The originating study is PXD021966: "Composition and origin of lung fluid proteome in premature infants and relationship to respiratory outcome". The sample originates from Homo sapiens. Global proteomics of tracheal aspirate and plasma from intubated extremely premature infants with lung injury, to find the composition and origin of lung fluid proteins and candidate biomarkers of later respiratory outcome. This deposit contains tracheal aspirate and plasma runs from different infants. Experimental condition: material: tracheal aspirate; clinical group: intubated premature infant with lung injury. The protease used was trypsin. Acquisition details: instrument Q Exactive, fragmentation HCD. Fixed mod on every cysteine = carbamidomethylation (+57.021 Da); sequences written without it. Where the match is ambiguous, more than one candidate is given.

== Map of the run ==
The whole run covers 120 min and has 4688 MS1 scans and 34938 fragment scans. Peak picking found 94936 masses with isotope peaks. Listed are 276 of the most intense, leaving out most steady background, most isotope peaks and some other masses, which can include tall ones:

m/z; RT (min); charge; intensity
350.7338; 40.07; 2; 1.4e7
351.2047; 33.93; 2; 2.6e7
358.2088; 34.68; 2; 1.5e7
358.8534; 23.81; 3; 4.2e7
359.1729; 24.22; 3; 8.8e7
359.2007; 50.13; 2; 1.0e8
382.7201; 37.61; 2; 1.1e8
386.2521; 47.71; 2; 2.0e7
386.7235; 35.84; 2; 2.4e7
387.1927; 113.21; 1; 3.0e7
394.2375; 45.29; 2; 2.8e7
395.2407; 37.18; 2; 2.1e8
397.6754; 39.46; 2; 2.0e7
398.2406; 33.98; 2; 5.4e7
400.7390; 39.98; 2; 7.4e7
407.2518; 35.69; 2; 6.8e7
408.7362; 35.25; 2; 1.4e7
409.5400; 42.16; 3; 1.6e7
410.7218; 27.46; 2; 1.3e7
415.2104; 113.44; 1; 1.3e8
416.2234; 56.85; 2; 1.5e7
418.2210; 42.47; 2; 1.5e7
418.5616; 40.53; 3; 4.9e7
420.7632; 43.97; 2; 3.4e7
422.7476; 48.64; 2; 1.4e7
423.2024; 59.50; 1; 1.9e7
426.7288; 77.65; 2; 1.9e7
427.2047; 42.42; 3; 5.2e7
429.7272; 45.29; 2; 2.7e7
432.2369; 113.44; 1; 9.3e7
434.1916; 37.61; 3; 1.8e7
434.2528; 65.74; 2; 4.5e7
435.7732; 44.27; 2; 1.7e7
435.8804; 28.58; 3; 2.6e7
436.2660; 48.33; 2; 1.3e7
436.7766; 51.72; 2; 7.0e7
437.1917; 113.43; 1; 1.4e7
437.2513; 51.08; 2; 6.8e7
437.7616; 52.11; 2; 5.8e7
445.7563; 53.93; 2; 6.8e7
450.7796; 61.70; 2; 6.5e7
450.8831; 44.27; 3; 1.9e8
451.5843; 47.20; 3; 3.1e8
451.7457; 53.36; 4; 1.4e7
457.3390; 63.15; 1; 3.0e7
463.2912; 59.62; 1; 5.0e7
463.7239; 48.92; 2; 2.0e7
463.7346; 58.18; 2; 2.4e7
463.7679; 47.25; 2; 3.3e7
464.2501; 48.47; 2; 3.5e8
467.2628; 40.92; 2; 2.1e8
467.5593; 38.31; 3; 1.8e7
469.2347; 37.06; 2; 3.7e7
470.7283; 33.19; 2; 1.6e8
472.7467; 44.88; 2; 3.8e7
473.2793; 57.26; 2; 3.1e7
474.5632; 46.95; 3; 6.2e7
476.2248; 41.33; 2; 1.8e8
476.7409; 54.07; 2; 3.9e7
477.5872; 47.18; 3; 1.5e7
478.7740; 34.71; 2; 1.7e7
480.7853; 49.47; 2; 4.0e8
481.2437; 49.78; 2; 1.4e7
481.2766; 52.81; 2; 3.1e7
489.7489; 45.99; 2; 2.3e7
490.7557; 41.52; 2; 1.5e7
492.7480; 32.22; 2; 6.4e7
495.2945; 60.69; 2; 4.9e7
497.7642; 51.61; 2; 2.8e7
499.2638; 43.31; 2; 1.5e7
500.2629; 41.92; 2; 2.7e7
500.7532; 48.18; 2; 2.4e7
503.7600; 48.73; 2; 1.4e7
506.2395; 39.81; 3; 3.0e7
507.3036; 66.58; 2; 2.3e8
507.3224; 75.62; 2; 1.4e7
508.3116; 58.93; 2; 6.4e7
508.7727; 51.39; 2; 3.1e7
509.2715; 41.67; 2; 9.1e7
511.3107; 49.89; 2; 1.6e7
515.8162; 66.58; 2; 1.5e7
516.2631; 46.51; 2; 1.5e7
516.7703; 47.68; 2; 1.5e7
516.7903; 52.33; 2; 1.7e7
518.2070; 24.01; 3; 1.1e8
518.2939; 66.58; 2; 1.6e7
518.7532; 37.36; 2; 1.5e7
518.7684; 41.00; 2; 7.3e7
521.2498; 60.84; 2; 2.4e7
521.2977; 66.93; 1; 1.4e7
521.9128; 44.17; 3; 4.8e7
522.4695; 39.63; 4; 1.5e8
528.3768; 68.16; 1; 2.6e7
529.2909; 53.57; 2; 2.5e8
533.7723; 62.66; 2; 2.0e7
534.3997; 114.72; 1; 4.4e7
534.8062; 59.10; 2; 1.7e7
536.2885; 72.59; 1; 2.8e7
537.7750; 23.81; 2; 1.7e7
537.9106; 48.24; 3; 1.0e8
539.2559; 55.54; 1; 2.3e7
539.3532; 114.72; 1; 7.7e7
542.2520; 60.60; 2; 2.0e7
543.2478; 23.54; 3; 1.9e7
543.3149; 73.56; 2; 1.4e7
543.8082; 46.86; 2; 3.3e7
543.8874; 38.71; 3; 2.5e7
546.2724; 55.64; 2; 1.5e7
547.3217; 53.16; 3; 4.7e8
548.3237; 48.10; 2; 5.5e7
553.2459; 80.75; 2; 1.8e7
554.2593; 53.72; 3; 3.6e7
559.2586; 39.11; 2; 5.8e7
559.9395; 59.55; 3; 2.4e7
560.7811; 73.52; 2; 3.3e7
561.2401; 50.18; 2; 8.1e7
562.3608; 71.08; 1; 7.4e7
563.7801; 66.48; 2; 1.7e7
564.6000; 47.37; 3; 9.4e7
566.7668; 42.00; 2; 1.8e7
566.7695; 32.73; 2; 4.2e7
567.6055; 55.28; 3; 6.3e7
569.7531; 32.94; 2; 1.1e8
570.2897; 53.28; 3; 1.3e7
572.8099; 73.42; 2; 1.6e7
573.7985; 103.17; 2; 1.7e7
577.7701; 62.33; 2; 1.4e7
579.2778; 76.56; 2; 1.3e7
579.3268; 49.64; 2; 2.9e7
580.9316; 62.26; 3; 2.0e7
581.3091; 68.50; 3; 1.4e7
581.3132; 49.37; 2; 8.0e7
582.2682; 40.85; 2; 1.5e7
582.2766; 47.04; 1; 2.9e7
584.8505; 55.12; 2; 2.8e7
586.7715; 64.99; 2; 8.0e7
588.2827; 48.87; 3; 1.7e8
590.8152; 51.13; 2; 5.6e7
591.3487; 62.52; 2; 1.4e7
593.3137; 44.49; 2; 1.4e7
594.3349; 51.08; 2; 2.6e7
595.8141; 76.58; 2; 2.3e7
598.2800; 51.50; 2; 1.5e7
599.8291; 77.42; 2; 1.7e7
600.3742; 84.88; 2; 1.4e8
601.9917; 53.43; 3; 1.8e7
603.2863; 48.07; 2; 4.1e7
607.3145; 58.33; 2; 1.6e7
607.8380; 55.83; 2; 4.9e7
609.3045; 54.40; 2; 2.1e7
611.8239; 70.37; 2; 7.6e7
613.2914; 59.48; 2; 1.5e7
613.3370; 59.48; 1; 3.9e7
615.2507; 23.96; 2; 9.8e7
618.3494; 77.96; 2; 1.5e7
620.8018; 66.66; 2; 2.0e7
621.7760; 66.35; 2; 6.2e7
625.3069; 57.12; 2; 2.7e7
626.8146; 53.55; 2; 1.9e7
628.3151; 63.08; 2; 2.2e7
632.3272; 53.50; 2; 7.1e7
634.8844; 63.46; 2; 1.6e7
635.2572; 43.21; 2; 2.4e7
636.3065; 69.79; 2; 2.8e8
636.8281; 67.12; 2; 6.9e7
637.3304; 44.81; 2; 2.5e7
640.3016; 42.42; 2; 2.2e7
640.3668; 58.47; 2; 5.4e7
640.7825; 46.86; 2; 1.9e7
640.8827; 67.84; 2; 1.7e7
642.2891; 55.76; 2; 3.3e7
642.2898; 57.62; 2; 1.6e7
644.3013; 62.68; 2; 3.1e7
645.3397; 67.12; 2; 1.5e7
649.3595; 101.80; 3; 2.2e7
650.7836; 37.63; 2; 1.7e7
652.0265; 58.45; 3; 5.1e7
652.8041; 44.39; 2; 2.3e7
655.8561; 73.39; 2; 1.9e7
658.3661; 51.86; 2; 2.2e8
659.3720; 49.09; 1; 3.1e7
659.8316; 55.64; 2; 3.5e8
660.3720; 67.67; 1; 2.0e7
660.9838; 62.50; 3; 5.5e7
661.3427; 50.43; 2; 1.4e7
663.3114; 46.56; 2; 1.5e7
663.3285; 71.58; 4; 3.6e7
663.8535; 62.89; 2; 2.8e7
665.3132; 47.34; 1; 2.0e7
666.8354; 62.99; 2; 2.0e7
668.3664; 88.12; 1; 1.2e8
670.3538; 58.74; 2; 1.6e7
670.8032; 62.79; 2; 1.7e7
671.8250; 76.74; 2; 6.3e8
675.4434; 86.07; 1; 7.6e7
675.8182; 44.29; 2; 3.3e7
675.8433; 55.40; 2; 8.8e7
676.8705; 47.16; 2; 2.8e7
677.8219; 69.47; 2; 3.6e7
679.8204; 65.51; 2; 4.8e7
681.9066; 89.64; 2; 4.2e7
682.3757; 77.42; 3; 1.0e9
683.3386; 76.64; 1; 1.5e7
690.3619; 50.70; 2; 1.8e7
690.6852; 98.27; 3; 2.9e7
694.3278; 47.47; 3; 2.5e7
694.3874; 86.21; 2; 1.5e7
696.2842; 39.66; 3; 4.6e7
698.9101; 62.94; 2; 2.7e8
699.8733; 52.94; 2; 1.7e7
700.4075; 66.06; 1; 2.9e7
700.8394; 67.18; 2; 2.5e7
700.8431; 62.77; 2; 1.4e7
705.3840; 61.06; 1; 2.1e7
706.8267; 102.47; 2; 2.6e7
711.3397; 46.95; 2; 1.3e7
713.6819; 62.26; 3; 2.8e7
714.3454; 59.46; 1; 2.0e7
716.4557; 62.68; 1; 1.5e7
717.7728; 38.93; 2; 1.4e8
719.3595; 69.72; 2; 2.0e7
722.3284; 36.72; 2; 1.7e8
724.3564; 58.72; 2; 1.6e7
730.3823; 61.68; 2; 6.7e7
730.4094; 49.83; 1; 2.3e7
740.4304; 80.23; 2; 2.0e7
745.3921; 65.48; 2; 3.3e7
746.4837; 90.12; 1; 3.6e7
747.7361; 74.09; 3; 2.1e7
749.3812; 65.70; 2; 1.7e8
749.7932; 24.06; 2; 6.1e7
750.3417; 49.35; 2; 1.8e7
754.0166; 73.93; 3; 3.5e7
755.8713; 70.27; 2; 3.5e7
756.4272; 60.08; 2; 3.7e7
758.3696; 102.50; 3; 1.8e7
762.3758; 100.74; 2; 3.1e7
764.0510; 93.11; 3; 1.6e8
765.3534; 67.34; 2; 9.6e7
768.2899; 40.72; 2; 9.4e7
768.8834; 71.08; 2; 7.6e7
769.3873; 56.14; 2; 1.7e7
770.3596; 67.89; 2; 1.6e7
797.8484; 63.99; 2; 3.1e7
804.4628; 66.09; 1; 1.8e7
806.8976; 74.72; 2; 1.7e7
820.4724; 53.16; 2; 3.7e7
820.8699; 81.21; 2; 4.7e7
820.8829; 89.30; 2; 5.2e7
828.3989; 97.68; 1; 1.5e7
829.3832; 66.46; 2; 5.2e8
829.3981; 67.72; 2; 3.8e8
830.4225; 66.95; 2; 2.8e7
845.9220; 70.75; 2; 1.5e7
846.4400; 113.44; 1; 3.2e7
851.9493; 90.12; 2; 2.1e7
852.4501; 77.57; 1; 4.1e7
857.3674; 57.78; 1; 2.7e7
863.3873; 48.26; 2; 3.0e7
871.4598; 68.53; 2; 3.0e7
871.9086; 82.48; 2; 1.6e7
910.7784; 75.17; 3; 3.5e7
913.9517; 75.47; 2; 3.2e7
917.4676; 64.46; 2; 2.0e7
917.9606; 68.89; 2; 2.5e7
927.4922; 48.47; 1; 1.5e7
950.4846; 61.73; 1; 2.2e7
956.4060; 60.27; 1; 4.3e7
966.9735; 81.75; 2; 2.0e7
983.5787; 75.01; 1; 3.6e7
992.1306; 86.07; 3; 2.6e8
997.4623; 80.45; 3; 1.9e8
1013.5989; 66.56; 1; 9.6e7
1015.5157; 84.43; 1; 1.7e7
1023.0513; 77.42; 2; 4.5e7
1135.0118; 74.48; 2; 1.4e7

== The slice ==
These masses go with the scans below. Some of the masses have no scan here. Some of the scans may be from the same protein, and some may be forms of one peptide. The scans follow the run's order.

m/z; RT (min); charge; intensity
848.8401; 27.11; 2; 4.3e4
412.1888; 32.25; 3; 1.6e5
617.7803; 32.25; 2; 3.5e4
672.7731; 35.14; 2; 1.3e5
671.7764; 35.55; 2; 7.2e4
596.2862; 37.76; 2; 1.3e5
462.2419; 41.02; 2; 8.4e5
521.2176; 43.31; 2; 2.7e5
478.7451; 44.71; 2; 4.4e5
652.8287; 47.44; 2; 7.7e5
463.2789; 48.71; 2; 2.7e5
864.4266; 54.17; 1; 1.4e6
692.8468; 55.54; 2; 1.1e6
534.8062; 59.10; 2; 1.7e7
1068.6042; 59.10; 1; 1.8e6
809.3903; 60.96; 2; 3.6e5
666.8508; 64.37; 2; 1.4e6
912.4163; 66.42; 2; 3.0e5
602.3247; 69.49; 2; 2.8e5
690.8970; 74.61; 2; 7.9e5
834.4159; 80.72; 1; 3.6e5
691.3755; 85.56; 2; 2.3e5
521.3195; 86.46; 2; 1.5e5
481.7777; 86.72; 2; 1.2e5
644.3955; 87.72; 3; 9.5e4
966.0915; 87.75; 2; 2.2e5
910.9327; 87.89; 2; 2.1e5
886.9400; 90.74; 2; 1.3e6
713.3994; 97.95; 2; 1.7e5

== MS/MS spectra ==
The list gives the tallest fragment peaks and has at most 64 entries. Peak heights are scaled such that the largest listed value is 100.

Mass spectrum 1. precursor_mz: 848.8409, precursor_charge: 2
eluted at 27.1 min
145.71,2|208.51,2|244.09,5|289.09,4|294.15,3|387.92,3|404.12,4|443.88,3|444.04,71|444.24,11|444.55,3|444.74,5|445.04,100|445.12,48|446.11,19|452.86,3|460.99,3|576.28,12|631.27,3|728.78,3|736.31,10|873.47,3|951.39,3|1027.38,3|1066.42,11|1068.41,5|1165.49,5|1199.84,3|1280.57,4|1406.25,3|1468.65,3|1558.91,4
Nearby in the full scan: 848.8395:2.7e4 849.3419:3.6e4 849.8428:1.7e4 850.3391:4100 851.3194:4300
Proposed peptide: DQCQVDSQCPGQM[Oxidation]K [0.90]
What each peak is: 244.09 (b2); 294.15 (y2); 404.12 (b3); 576.28 (y5); 736.31 (y6); 951.39 (y8); 1066.42 (y9); 1165.49 (y10)

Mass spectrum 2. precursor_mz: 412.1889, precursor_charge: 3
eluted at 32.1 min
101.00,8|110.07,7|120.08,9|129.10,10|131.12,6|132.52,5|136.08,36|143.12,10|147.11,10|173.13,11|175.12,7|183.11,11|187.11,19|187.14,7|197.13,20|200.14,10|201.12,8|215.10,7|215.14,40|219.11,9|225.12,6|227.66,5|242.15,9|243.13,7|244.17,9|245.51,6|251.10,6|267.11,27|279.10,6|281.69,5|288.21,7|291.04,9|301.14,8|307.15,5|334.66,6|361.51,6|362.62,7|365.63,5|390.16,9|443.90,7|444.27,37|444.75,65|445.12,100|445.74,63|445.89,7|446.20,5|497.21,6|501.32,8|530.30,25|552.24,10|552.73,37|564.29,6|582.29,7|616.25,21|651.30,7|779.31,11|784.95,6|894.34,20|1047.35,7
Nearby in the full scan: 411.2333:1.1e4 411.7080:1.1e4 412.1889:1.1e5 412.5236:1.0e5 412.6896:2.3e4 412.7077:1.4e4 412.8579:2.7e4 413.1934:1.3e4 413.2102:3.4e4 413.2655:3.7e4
Proposed peptide: IQVDYDGHCK [0.99]
What each peak is: 110.07 (Imm-H); 129.10 (y1-H2O); 136.08 (Imm-Y); 147.11 (y1); 225.12 (b2-NH3); 242.15 (b2); 307.15 (y2); 390.16 (y6^2); 497.21 (y8^2); 552.24 (y9-H2O^2); 552.73 (y9-NH3^2); 616.25 (y5); 779.31 (y6); 894.34 (y7)

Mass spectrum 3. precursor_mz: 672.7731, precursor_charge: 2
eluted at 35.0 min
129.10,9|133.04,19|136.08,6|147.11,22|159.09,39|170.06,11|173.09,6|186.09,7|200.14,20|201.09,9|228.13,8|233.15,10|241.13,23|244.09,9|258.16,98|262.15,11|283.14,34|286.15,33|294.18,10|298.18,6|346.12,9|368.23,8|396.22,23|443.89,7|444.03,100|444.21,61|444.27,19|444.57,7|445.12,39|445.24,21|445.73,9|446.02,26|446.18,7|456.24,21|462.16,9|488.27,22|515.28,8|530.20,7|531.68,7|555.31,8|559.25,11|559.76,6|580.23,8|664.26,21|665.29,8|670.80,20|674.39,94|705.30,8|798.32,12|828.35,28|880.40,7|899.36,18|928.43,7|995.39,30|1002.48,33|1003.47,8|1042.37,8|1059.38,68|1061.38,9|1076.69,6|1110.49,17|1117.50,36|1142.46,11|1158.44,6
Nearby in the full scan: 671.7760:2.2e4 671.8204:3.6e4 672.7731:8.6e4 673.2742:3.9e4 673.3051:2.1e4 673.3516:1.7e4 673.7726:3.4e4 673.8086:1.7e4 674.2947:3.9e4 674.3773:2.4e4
Proposed peptide: WVCTAM[Oxidation]TCDGK [0.99]
What each peak is: 129.10 (y1-H2O); 133.04 (Imm-C(cam)); 147.11 (y1); 159.09 (Imm-W); 258.16 (a2); 286.15 (b2); 446.18 (b3); 462.16 (y4-NH3); 530.20 (y9^2); 580.23 (y5); 664.26 (p-NH3^2); 798.32 (y7); 899.36 (y8); 995.39 (y9-CH4SO); 1042.37 (y9-NH3); 1059.38 (y9); 1158.44 (y10)

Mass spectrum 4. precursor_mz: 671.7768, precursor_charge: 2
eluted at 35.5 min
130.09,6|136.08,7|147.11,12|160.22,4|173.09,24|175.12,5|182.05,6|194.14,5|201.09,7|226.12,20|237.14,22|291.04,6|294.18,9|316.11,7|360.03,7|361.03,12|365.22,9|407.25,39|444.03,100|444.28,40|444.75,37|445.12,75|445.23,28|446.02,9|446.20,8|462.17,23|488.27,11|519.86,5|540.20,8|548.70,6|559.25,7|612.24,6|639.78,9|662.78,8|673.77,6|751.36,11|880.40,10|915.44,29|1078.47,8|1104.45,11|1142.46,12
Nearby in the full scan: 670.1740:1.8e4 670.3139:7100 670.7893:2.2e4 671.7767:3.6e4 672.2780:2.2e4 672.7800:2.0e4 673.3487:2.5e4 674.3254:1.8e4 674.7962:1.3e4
Proposed peptide: AEDM[Oxidation]EEEQAFK [0.99]
What each peak is: 130.09 (y1-NH3); 147.11 (y1); 173.09 (a2); 201.09 (b2); 294.18 (y2); 316.11 (b3); 365.22 (y3); 639.78 (p-CH4SO^2); 662.78 (p-H2O^2); 751.36 (y6); 880.40 (y7); 1078.47 (y9-CH4SO); 1142.46 (y9)

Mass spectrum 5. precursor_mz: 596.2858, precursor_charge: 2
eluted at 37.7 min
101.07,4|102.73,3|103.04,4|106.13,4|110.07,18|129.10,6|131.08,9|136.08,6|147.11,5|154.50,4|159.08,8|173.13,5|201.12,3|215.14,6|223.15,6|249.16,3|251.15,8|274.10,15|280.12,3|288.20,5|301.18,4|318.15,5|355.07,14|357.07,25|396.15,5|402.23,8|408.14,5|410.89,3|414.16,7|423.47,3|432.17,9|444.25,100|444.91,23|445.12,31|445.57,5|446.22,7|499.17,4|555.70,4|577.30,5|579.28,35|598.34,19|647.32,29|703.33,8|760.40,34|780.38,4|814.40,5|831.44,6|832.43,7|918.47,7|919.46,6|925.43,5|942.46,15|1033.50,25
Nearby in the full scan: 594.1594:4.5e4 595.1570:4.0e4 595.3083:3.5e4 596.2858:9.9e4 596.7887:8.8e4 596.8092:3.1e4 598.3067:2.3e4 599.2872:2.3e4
Proposed peptide: SADSAIMNPASK [0.99]
What each peak is: 129.10 (y1-H2O); 131.08 (a2); 147.11 (y1); 159.08 (b2); 274.10 (b3); 402.23 (y4); 414.16 (b5-H2O); 432.17 (b5); 647.32 (y6); 760.40 (y7); 831.44 (y8); 918.47 (y9); 1033.50 (y10)

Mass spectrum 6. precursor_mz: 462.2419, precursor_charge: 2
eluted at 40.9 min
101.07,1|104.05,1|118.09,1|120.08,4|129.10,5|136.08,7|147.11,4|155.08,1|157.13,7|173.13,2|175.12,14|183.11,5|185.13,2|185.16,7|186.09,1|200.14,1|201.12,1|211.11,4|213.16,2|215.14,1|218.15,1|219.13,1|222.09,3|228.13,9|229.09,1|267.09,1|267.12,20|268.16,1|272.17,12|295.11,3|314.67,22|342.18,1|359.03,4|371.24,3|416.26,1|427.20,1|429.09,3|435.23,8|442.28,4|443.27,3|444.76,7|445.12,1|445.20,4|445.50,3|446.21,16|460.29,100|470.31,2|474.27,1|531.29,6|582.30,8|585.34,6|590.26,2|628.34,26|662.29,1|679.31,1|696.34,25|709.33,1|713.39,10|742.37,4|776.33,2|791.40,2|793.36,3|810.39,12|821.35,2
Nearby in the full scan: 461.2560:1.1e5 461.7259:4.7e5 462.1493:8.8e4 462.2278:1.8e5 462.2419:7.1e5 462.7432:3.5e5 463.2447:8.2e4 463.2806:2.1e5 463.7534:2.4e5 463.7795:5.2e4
Proposed peptide: LNNFYPR [0.99]
What each peak is: 120.08 (Imm-F); 136.08 (Imm-Y); 175.12 (y1); 200.14 (a2); 211.11 (b2-NH3); 228.13 (b2); 272.17 (y2); 342.18 (b3); 435.23 (y3); 582.30 (y4); 696.34 (y5); 793.36 (y6-NH3); 810.39 (y6)

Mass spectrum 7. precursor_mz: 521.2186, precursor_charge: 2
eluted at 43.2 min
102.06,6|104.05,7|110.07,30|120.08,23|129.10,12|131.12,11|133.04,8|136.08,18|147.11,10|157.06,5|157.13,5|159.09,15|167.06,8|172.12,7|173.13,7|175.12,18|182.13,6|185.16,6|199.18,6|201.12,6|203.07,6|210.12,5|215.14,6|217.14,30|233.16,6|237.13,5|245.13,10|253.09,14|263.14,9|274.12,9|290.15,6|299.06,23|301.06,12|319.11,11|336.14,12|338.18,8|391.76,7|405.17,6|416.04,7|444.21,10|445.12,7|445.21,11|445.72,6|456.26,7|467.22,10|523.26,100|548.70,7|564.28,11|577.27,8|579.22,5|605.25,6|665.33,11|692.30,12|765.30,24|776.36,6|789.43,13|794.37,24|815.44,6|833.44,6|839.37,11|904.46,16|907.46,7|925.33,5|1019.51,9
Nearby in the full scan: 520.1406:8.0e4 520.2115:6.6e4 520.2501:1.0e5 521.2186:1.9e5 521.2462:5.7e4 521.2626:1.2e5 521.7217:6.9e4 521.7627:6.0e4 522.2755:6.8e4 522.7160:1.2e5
Proposed peptide: SDFDCELR [0.75]
What each peak is: 102.06 (Imm-E); 120.08 (Imm-F); 133.04 (Imm-C(cam)); 175.12 (y1); 203.07 (b2); 577.27 (y4); 692.30 (y5); 839.37 (y6)

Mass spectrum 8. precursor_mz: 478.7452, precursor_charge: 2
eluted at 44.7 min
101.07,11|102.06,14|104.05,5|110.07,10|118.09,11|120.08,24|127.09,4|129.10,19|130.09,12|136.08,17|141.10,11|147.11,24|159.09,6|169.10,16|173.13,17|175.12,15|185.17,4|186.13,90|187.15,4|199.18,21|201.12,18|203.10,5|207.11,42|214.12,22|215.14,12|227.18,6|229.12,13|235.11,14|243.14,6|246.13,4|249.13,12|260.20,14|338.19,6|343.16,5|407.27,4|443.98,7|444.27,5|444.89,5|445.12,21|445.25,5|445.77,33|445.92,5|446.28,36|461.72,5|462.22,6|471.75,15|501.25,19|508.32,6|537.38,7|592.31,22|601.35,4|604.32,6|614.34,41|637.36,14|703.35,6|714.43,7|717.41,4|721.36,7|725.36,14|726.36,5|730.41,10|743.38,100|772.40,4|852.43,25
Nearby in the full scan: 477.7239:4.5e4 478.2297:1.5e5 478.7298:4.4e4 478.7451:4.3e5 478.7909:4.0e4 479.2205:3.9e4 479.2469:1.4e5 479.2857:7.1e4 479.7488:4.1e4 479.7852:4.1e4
Proposed peptide: NVELYYR [0.98]
What each peak is: 102.06 (Imm-E); 136.08 (Imm-Y); 175.12 (y1); 186.13 (a2); 214.12 (b2); 338.19 (y2); 343.16 (b3); 501.25 (y3); 614.34 (y4); 725.36 (y5-H2O); 726.36 (y5-NH3); 743.38 (y5)

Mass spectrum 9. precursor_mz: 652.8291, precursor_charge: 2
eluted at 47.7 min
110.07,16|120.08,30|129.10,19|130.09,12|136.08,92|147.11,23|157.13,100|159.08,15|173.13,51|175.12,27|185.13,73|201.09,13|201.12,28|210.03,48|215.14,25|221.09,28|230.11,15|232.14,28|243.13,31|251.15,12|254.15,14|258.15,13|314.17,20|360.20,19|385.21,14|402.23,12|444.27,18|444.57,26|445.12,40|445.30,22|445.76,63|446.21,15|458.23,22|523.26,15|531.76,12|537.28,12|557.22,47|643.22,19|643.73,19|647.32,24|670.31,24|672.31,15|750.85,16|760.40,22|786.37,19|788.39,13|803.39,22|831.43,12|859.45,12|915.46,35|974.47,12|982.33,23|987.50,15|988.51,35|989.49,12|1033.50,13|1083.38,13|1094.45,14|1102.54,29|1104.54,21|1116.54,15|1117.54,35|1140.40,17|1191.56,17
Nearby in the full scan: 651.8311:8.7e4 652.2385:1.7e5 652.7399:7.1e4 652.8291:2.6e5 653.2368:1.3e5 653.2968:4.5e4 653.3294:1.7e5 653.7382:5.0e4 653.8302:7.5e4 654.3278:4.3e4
Compared with scan 5, this peptide measures about 113.09 Da heavier. Recurring here: that scan's y1, y4, y6, y7, y8 and y10.
Proposed peptide: ISADSAIMNPASK [0.99]
What each peak is: 129.10 (y1-H2O); 130.09 (y1-NH3); 147.11 (y1); 173.13 (a2); 201.12 (b2); 254.15 (b3-H2O); 385.21 (y4-NH3); 402.23 (y4); 647.32 (y6); 760.40 (y7); 831.43 (y8); 1033.50 (y10); 1104.54 (y11); 1191.56 (y12)

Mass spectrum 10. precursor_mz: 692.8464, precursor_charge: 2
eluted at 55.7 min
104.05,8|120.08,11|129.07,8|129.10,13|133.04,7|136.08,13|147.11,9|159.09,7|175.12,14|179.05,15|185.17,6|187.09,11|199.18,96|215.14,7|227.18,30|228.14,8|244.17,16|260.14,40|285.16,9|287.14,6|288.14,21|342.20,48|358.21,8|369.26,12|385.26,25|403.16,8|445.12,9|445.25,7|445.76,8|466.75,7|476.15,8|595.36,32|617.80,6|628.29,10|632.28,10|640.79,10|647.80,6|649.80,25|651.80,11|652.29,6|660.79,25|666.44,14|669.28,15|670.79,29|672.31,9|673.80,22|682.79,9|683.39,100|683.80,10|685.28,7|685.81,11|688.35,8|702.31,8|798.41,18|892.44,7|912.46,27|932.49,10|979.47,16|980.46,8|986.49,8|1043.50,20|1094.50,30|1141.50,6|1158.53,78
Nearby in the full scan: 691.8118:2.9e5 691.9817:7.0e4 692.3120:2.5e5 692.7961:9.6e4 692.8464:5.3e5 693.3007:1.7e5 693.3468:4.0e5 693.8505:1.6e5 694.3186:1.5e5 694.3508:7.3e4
Proposed peptide: IIDMNDPSNPIR [0.99]
What each peak is: 104.05 (Imm-M); 175.12 (y1); 199.18 (a2); 227.18 (b2); 342.20 (b3); 385.26 (y3); 476.15 (internal DMND); 683.39 (y6); 702.31 (b6); 798.41 (y7); 912.46 (y8); 1043.50 (y9); 1141.50 (y10-NH3); 1158.53 (y10)

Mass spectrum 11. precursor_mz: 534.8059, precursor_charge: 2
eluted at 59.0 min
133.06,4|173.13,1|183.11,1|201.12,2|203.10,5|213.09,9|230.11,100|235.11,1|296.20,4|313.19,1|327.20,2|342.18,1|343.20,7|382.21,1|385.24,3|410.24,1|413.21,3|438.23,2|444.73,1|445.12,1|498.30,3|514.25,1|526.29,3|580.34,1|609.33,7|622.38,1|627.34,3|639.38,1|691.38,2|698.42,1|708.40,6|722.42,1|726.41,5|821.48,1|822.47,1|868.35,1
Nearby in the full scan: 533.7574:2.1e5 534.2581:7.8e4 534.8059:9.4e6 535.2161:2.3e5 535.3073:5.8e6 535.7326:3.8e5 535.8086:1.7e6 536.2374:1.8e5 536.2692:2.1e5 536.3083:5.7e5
Proposed peptide: VTIAQGGVLPN [0.99]
What each peak is: 133.06 (y1); 173.13 (a2); 183.11 (b2-H2O); 201.12 (b2); 213.09 (y2-NH3); 230.11 (y2); 296.20 (b3-H2O); 313.19 (internal IAQ); 327.20 (internal GGVL); 342.18 (internal QGGV); 343.20 (y3); 385.24 (b4); 526.29 (p-NH3^2); 609.33 (b7-H2O); 627.34 (b7); 698.42 (a8); 708.40 (b8-H2O); 726.41 (b8); 821.48 (b9-H2O); 822.47 (b9-NH3)

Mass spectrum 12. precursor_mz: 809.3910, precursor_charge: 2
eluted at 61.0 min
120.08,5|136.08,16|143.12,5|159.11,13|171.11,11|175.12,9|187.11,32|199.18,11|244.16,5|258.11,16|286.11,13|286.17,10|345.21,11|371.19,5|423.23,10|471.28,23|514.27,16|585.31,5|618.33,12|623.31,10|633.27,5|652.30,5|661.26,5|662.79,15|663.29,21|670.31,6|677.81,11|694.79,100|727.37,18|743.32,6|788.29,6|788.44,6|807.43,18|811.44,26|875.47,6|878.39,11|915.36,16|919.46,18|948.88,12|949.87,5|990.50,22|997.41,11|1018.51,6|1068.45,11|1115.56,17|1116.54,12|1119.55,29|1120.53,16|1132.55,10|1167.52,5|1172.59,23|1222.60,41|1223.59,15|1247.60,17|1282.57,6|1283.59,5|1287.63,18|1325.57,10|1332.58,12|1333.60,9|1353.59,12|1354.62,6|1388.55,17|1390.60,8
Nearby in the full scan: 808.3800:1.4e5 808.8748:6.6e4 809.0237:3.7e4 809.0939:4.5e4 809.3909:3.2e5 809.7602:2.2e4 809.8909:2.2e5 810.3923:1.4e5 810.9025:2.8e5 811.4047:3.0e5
Proposed peptide: AGELQEDSGLCVLAR [0.90]
What each peak is: 175.12 (y1); 258.11 (b3); 371.19 (b4); 618.33 (y5); 743.32 (b7); 788.44 (y7); 875.47 (y8); 990.50 (y9); 1119.55 (y10); 1247.60 (y11); 1354.62 (b13-H2O)

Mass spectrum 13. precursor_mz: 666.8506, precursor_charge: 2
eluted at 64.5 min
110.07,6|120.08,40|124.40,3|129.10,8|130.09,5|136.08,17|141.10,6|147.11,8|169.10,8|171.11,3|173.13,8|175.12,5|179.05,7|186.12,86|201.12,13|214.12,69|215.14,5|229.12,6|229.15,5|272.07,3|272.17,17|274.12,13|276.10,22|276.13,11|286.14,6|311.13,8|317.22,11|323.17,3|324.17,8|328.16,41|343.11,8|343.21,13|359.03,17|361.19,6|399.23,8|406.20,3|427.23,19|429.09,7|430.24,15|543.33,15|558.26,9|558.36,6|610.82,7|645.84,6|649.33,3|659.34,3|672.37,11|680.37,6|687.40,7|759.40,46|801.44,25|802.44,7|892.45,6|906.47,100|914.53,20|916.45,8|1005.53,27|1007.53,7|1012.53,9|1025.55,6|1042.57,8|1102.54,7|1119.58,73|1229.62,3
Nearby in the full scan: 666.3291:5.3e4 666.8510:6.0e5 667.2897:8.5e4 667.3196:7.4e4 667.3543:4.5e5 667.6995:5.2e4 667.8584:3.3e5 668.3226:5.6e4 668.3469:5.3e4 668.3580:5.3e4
Proposed peptide: NVNVFSELSAPR [0.99]
What each peak is: 120.08 (Imm-F); 141.10 (internal AP-CO); 169.10 (internal AP); 173.13 (internal LS-CO); 175.12 (y1); 186.12 (a2); 201.12 (internal LS); 214.12 (b2); 272.17 (y2); 311.13 (b3-NH3); 328.16 (b3); 343.21 (y3); 361.19 (internal NVF); 399.23 (a4); 427.23 (b4); 430.24 (y4); 543.33 (y5); 672.37 (y6); 759.40 (y7); 906.47 (y8); 1005.53 (y9); 1102.54 (y10-NH3); 1119.58 (y10)

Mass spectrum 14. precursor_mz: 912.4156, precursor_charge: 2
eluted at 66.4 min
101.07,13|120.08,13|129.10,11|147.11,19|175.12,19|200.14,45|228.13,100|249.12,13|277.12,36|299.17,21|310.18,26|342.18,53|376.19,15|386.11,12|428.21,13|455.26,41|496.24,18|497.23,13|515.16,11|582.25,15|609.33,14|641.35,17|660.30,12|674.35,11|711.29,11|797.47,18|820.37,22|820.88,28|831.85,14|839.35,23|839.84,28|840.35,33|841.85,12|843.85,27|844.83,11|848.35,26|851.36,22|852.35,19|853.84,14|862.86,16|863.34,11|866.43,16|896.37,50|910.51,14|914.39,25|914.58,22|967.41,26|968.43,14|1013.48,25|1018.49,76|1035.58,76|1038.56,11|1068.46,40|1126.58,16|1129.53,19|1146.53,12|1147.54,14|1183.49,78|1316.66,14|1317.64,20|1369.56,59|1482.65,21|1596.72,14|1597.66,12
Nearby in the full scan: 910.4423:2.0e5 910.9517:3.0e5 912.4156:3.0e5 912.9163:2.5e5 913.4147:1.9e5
Proposed peptide: NLNLWDTAGQEEYDR [0.99]
What each peak is: 101.07 (Imm-Q); 175.12 (y1); 200.14 (a2); 228.13 (b2); 342.18 (b3); 455.26 (b4); 582.25 (y4); 641.35 (b5); 711.29 (y5); 839.35 (y6); 896.37 (y7); 967.41 (y8); 1068.46 (y9); 1183.49 (y10); 1369.56 (y11); 1482.65 (y12)

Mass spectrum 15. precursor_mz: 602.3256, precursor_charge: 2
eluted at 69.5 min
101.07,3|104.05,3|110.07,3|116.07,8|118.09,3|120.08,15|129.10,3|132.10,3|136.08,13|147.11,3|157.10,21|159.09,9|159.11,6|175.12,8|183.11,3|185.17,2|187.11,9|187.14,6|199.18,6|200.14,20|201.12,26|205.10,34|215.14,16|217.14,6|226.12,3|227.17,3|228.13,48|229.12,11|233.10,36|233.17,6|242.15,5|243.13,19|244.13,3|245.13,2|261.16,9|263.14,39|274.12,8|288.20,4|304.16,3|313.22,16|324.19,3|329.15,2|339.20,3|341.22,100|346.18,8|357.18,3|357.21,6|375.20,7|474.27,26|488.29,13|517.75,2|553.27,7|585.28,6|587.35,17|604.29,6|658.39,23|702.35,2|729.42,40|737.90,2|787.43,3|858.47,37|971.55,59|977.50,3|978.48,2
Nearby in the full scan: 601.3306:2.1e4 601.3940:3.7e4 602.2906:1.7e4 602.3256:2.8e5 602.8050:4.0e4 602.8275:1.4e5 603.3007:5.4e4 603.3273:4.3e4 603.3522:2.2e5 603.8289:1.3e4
Proposed peptide: TMLEAALGLER [0.99]
What each peak is: 104.05 (Imm-M); 175.12 (y1); 205.10 (a2); 233.10 (b2); 242.15 (internal ALG); 304.16 (y2); 346.18 (b3); 474.27 (y4); 587.35 (y5); 658.39 (y6); 729.42 (y7); 858.47 (y8); 971.55 (y9)

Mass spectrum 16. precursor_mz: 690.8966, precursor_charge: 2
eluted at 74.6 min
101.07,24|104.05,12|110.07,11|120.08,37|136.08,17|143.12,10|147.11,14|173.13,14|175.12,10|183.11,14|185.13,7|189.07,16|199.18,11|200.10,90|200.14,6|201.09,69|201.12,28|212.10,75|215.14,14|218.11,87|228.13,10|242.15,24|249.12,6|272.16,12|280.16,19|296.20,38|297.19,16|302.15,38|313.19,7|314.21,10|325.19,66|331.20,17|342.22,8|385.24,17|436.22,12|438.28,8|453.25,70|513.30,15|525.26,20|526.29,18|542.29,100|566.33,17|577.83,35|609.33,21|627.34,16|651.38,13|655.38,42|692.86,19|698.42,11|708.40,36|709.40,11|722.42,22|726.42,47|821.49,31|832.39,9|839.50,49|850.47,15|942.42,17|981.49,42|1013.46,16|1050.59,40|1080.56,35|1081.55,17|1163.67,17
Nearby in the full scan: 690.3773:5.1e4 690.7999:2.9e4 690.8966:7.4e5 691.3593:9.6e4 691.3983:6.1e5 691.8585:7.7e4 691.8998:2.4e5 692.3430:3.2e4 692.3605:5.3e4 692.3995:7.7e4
Against scan 11, this peptide measures about 312.18 Da heavier. Recurring here: scan 11's b2, b4, b7 and b8. Moved by the same mass: scan 11's y2 to 542.29 (y5 here), y3 to 655.38 (y6 here).
Proposed peptide: VTIAQGGVLPNIQA [0.99]
What each peak is: 101.07 (Imm-Q); 173.13 (a2); 183.11 (b2-H2O); 185.13 (internal IA); 200.10 (y2-H2O); 200.14 (internal NI-CO); 201.09 (y2-NH3); 201.12 (b2); 212.10 (internal PN); 215.14 (internal TI); 218.11 (y2); 228.13 (internal NI); 242.15 (internal IQ); 296.20 (b3-H2O); 313.19 (y3-H2O); 314.21 (b3); 325.19 (internal LPN); 331.20 (y3); 385.24 (b4); 453.25 (internal PNIQ); 513.30 (b5); 525.26 (y5-NH3); 542.29 (y5); 609.33 (b7-H2O); 627.34 (b7); 655.38 (y6); 698.42 (a8); 708.40 (b8-H2O); 726.42 (b8); 821.49 (b9-H2O); 839.50 (b9); 1050.59 (b11); 1163.67 (b12)

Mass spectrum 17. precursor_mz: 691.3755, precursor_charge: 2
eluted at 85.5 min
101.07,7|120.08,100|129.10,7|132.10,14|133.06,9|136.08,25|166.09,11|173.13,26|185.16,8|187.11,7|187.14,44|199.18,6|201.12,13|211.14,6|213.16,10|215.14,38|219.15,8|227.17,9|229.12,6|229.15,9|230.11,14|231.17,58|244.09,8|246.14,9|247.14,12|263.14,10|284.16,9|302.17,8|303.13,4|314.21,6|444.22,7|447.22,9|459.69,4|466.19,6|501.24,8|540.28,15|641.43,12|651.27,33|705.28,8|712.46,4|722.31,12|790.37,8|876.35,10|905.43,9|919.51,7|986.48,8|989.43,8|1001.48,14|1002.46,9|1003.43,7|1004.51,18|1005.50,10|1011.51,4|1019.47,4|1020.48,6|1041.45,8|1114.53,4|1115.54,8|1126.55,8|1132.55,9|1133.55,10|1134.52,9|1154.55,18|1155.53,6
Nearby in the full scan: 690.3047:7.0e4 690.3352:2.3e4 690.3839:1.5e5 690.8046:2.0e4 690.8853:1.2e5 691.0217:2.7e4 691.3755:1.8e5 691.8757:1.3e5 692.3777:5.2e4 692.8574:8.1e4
Proposed peptide: TLSYPQTNVFVI [0.99]
What each peak is: 101.07 (Imm-Q); 120.08 (Imm-F); 132.10 (y1); 136.08 (Imm-Y); 173.13 (internal LS-CO); 187.14 (a2); 201.12 (internal LS); 213.16 (y2-H2O); 215.14 (b2); 219.15 (internal VF-CO); 230.11 (internal QT); 231.17 (y2); 247.14 (internal VF); 284.16 (b3-H2O); 302.17 (b3); 447.22 (b4-H2O); 540.28 (internal PQTNV); 905.43 (b8); 1004.51 (b9); 1133.55 (b10-H2O)

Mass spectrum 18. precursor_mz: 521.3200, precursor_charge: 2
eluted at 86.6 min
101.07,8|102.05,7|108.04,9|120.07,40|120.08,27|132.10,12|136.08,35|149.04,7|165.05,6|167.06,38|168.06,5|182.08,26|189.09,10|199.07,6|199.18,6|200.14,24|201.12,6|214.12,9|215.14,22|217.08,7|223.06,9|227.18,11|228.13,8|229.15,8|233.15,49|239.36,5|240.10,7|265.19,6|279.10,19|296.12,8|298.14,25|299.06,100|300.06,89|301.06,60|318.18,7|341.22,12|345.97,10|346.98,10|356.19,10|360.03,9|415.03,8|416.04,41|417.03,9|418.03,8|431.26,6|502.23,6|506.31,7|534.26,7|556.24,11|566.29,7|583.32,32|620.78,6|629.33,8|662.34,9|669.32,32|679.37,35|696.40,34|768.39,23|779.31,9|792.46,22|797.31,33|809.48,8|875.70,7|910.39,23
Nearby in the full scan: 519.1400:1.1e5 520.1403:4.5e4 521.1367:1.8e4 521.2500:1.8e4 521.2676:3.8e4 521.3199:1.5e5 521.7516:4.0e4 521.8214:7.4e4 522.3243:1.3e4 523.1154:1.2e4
Proposed peptide: NLQNLLILT [0.99]
What each peak is: 101.07 (Imm-Q); 102.05 (y1-H2O); 120.07 (y1); 200.14 (a2); 215.14 (y2-H2O); 228.13 (b2); 233.15 (y2); 341.22 (internal NLL); 356.19 (b3); 566.29 (b5-NH3); 583.32 (b5); 679.37 (b6-NH3); 696.40 (b6); 792.46 (b7-NH3); 809.48 (b7)

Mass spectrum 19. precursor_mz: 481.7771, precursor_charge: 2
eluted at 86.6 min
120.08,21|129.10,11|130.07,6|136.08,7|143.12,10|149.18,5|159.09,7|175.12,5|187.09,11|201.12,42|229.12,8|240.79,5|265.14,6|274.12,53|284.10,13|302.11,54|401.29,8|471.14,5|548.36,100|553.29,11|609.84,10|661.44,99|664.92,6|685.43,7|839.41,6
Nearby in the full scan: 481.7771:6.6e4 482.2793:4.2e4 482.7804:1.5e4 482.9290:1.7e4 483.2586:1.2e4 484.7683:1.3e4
Proposed peptide: DWIFLLR [0.95]
What each peak is: 120.08 (Imm-F); 159.09 (Imm-W); 175.12 (y1); 274.12 (a2); 284.10 (b2-H2O); 302.11 (b2); 401.29 (y3); 548.36 (y4); 661.44 (y5)

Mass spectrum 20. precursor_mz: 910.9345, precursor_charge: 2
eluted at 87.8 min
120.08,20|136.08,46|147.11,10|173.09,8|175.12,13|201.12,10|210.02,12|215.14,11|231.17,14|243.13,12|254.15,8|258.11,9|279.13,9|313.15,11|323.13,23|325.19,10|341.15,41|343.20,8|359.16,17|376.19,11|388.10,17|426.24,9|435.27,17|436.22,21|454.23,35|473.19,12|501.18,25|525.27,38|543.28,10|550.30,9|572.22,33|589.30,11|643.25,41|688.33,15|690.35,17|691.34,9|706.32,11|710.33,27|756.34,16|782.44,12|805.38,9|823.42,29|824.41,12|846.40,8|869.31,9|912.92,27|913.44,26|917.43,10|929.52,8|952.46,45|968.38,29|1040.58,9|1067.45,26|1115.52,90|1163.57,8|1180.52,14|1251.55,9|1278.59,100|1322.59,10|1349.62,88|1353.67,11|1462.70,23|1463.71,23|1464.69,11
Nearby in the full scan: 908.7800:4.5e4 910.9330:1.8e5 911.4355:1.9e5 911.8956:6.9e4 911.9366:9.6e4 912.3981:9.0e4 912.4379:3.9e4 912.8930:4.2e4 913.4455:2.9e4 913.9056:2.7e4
Proposed peptide: EAGTLAYYEICDFLR [0.99]
What each peak is: 120.08 (Imm-F); 136.08 (Imm-Y); 173.09 (a2); 175.12 (y1); 215.14 (internal TL); 243.13 (internal EI); 258.11 (b3); 341.15 (b4-H2O); 343.20 (internal AGTL); 359.16 (b4); 376.19 (internal DFL); 435.27 (y3); 454.23 (b5-H2O); 525.27 (b6-H2O); 543.28 (b6); 550.30 (y4); 688.33 (b7-H2O); 710.33 (y5); 823.42 (y6); 952.46 (y7); 1115.52 (y8); 1278.59 (y9); 1349.62 (y10); 1462.70 (y11); 1463.71 (y11 iso1)

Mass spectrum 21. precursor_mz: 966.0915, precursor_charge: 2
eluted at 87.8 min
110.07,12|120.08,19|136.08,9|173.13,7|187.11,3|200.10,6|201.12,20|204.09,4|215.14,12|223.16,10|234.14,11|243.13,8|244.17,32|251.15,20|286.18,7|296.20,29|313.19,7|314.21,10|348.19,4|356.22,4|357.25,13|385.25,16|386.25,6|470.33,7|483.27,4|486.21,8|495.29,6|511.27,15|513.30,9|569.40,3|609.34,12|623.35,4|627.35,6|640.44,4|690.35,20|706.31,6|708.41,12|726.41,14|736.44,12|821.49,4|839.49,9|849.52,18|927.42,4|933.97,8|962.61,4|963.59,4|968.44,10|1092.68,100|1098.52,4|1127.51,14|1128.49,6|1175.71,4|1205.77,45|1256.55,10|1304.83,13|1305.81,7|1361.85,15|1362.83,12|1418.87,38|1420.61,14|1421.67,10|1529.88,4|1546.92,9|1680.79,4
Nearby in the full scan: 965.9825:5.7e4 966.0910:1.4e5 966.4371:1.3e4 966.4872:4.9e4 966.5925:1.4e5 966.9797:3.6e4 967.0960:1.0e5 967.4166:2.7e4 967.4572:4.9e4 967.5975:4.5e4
Relative to scan 16, the neutral mass is about 550.39 Da heavier. Recurring here: that scan's b2, b3, b4, b5, b7, b8 and b9. Moved by the same mass: that scan's y5 to 1092.68 (y10 here), y6 to 1205.77 (y11 here).
Proposed peptide: VTIAQGGVLPNIQAVLLPK [0.99]
What each peak is: 173.13 (a2); 200.10 (internal AQ); 201.12 (b2); 215.14 (internal TI); 244.17 (y2); 286.18 (internal TIA); 296.20 (b3-H2O); 313.19 (internal IAQ); 314.21 (b3); 357.25 (y3); 385.25 (b4); 470.33 (y4); 495.29 (b5-H2O); 513.30 (b5); 569.40 (y5); 609.34 (b7-H2O); 623.35 (internal PNIQAV); 627.35 (b7); 640.44 (y6); 708.41 (b8-H2O); 726.41 (b8); 821.49 (b9-H2O); 839.49 (b9); 1092.68 (y10); 1205.77 (y11); 1304.83 (y12); 1361.85 (y13); 1418.87 (y14); 1546.92 (y15)

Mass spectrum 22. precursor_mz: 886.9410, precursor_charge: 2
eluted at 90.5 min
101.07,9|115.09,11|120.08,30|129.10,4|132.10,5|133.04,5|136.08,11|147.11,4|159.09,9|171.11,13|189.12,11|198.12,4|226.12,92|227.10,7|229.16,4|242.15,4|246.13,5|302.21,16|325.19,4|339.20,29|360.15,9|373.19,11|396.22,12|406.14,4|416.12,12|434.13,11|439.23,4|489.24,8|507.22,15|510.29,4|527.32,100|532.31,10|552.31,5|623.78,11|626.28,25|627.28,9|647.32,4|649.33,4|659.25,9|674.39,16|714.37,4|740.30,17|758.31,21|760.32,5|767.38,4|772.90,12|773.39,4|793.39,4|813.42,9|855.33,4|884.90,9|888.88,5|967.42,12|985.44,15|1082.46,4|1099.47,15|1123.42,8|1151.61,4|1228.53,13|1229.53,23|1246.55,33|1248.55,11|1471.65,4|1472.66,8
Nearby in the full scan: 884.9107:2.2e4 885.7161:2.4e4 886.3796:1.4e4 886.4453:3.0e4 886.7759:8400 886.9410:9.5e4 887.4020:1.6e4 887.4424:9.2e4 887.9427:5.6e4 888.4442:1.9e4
Proposed peptide: EGSCPQVNINFPQLGL [0.99]
What each peak is: 101.07 (Imm-Q); 120.08 (Imm-F); 132.10 (y1); 133.04 (Imm-C(cam)); 171.11 (y2-H2O); 189.12 (y2); 198.12 (internal PQ-CO); 226.12 (internal PQ); 242.15 (internal QL); 302.21 (y3); 325.19 (internal PQV); 339.20 (internal PQL); 373.19 (internal FPQ); 396.22 (internal PQLG); 406.14 (a4); 416.12 (b4-H2O); 434.13 (b4); 439.23 (internal PQVN); 489.24 (internal NINF); 510.29 (y5-NH3); 527.32 (y5); 552.31 (internal PQVNI); 659.25 (b6); 674.39 (y6); 740.30 (b7-H2O); 758.31 (b7); 855.33 (b8-NH3); 967.42 (b9-H2O); 985.44 (b9); 1082.46 (b10-NH3); 1099.47 (b10); 1228.53 (b11-H2O); 1229.53 (b11-NH3); 1246.55 (b11); 1471.65 (b13)

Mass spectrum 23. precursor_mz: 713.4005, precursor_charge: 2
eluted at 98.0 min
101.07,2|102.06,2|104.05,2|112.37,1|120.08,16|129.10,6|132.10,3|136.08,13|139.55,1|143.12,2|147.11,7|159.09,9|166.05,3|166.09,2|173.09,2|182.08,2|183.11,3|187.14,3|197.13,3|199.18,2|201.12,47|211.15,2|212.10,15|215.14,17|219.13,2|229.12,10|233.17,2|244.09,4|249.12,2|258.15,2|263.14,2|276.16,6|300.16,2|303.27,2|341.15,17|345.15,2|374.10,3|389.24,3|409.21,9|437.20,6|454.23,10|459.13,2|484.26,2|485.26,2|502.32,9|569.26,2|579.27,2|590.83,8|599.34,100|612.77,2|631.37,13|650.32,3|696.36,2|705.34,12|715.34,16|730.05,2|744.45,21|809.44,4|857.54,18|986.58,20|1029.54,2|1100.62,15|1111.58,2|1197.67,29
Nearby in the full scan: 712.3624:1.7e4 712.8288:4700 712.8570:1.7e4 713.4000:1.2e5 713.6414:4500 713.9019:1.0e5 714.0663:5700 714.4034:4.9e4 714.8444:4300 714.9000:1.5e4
Proposed peptide: DLPNELIELLEK [0.99]
What each peak is: 102.06 (Imm-E); 129.10 (y1-H2O); 147.11 (y1); 201.12 (a2); 211.15 (internal LP); 212.10 (internal PN); 229.12 (b2); 244.09 (internal NE); 258.15 (y2-H2O); 276.16 (y2); 341.15 (internal PNE); 389.24 (y3); 454.23 (internal LPNE); 485.26 (internal ELIE); 502.32 (y4); 569.26 (b5); 590.83 (y10-NH3^2); 599.34 (y10^2); 631.37 (y5); 696.36 (internal PNELIE); 744.45 (y6); 857.54 (y7); 986.58 (y8); 1100.62 (y9); 1197.67 (y10)

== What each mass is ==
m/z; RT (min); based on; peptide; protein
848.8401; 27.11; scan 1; DQCQVDSQCPGQM[Oxidation]K; WFDC2
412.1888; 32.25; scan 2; IQVDYDGHCK; FSTL1
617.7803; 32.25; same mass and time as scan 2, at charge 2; IQVDYDGHCK; FSTL1
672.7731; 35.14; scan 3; WVCTAM[Oxidation]TCDGK; FSTL1
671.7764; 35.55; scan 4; AEDM[Oxidation]EEEQAFK; HNRNPK
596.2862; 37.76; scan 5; SADSAIMNPASK; CLTC
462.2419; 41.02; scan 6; LNNFYPR; Immunoglobulin kappa light chain (P0DOX7) (or a close relative)
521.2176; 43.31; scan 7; SDFDCELR (uncertain); HNRNPK, if the peptide is right
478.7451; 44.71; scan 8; NVELYYR; CLTC
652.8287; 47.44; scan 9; ISADSAIMNPASK; CLTC
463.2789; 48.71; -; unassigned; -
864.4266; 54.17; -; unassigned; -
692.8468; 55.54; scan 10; IIDMNDPSNPIR; CLTC
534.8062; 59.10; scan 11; VTIAQGGVLPN; H2AX (or a close relative)
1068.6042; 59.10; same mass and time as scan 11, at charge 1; VTIAQGGVLPN; H2AX (or a close relative)
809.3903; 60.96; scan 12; AGELQEDSGLCVLAR; EFHD2
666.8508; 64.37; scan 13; NVNVFSELSAPR; GPRC5A
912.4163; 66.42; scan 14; NLNLWDTAGQEEYDR; RHOG
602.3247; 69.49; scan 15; TMLEAALGLER; CLTC
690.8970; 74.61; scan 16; VTIAQGGVLPNIQA; H2AX (or a close relative)
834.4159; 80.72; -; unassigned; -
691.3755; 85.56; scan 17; TLSYPQTNVFVI; RHOG
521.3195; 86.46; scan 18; NLQNLLILT; CLTC (or a close relative)
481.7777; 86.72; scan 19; DWIFLLR; CLTC (or a close relative)
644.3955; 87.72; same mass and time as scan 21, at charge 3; VTIAQGGVLPNIQAVLLPK; H2AX (or a close relative)
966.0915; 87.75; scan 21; VTIAQGGVLPNIQAVLLPK; H2AX (or a close relative)
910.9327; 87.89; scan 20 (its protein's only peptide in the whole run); EAGTLAYYEICDFLR; CHI3L1 (rests on one peptide)
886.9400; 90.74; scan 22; EGSCPQVNINFPQLGL; WFDC2
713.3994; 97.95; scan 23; DLPNELIELLEK; CLTC (or a close relative)

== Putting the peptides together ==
- Scans 1 and 22: 2 peptides of WAP four-disulfide core domain protein 2 (WFDC2, Q14508). These scans cover residues 77-92 and 95-108 of its 124 residues.
- Scans 2 and 3: 2 peptides of Follistatin-related protein 1 (FSTL1, Q12841). These scans cover residues 90-99 and 260-270 of its 308 residues.
- Scans 5, 8, 9, 10, 15, 18, 19 and 23: 8 peptides of Clathrin heavy chain 1 (CLTC, Q00610). These scans cover residues 52-63, 66-78, 513-519, 999-1010, 1023-1031, 1301-1311 and 1400-1406 of its 1675 residues. 3 of the peptides could also come from a close relative.
- Scans 11, 16 and 21: 3 peptides of Histone H2AX (H2AX, P16104). These scans cover residues 101-119 of its 143 residues. Each could also come from a close relative.
- Scans 14 and 17: 2 peptides of Rho-related GTP-binding protein RhoG (RHOG, P84095). These scans cover residues 52-66 and 69-80 of its 191 residues.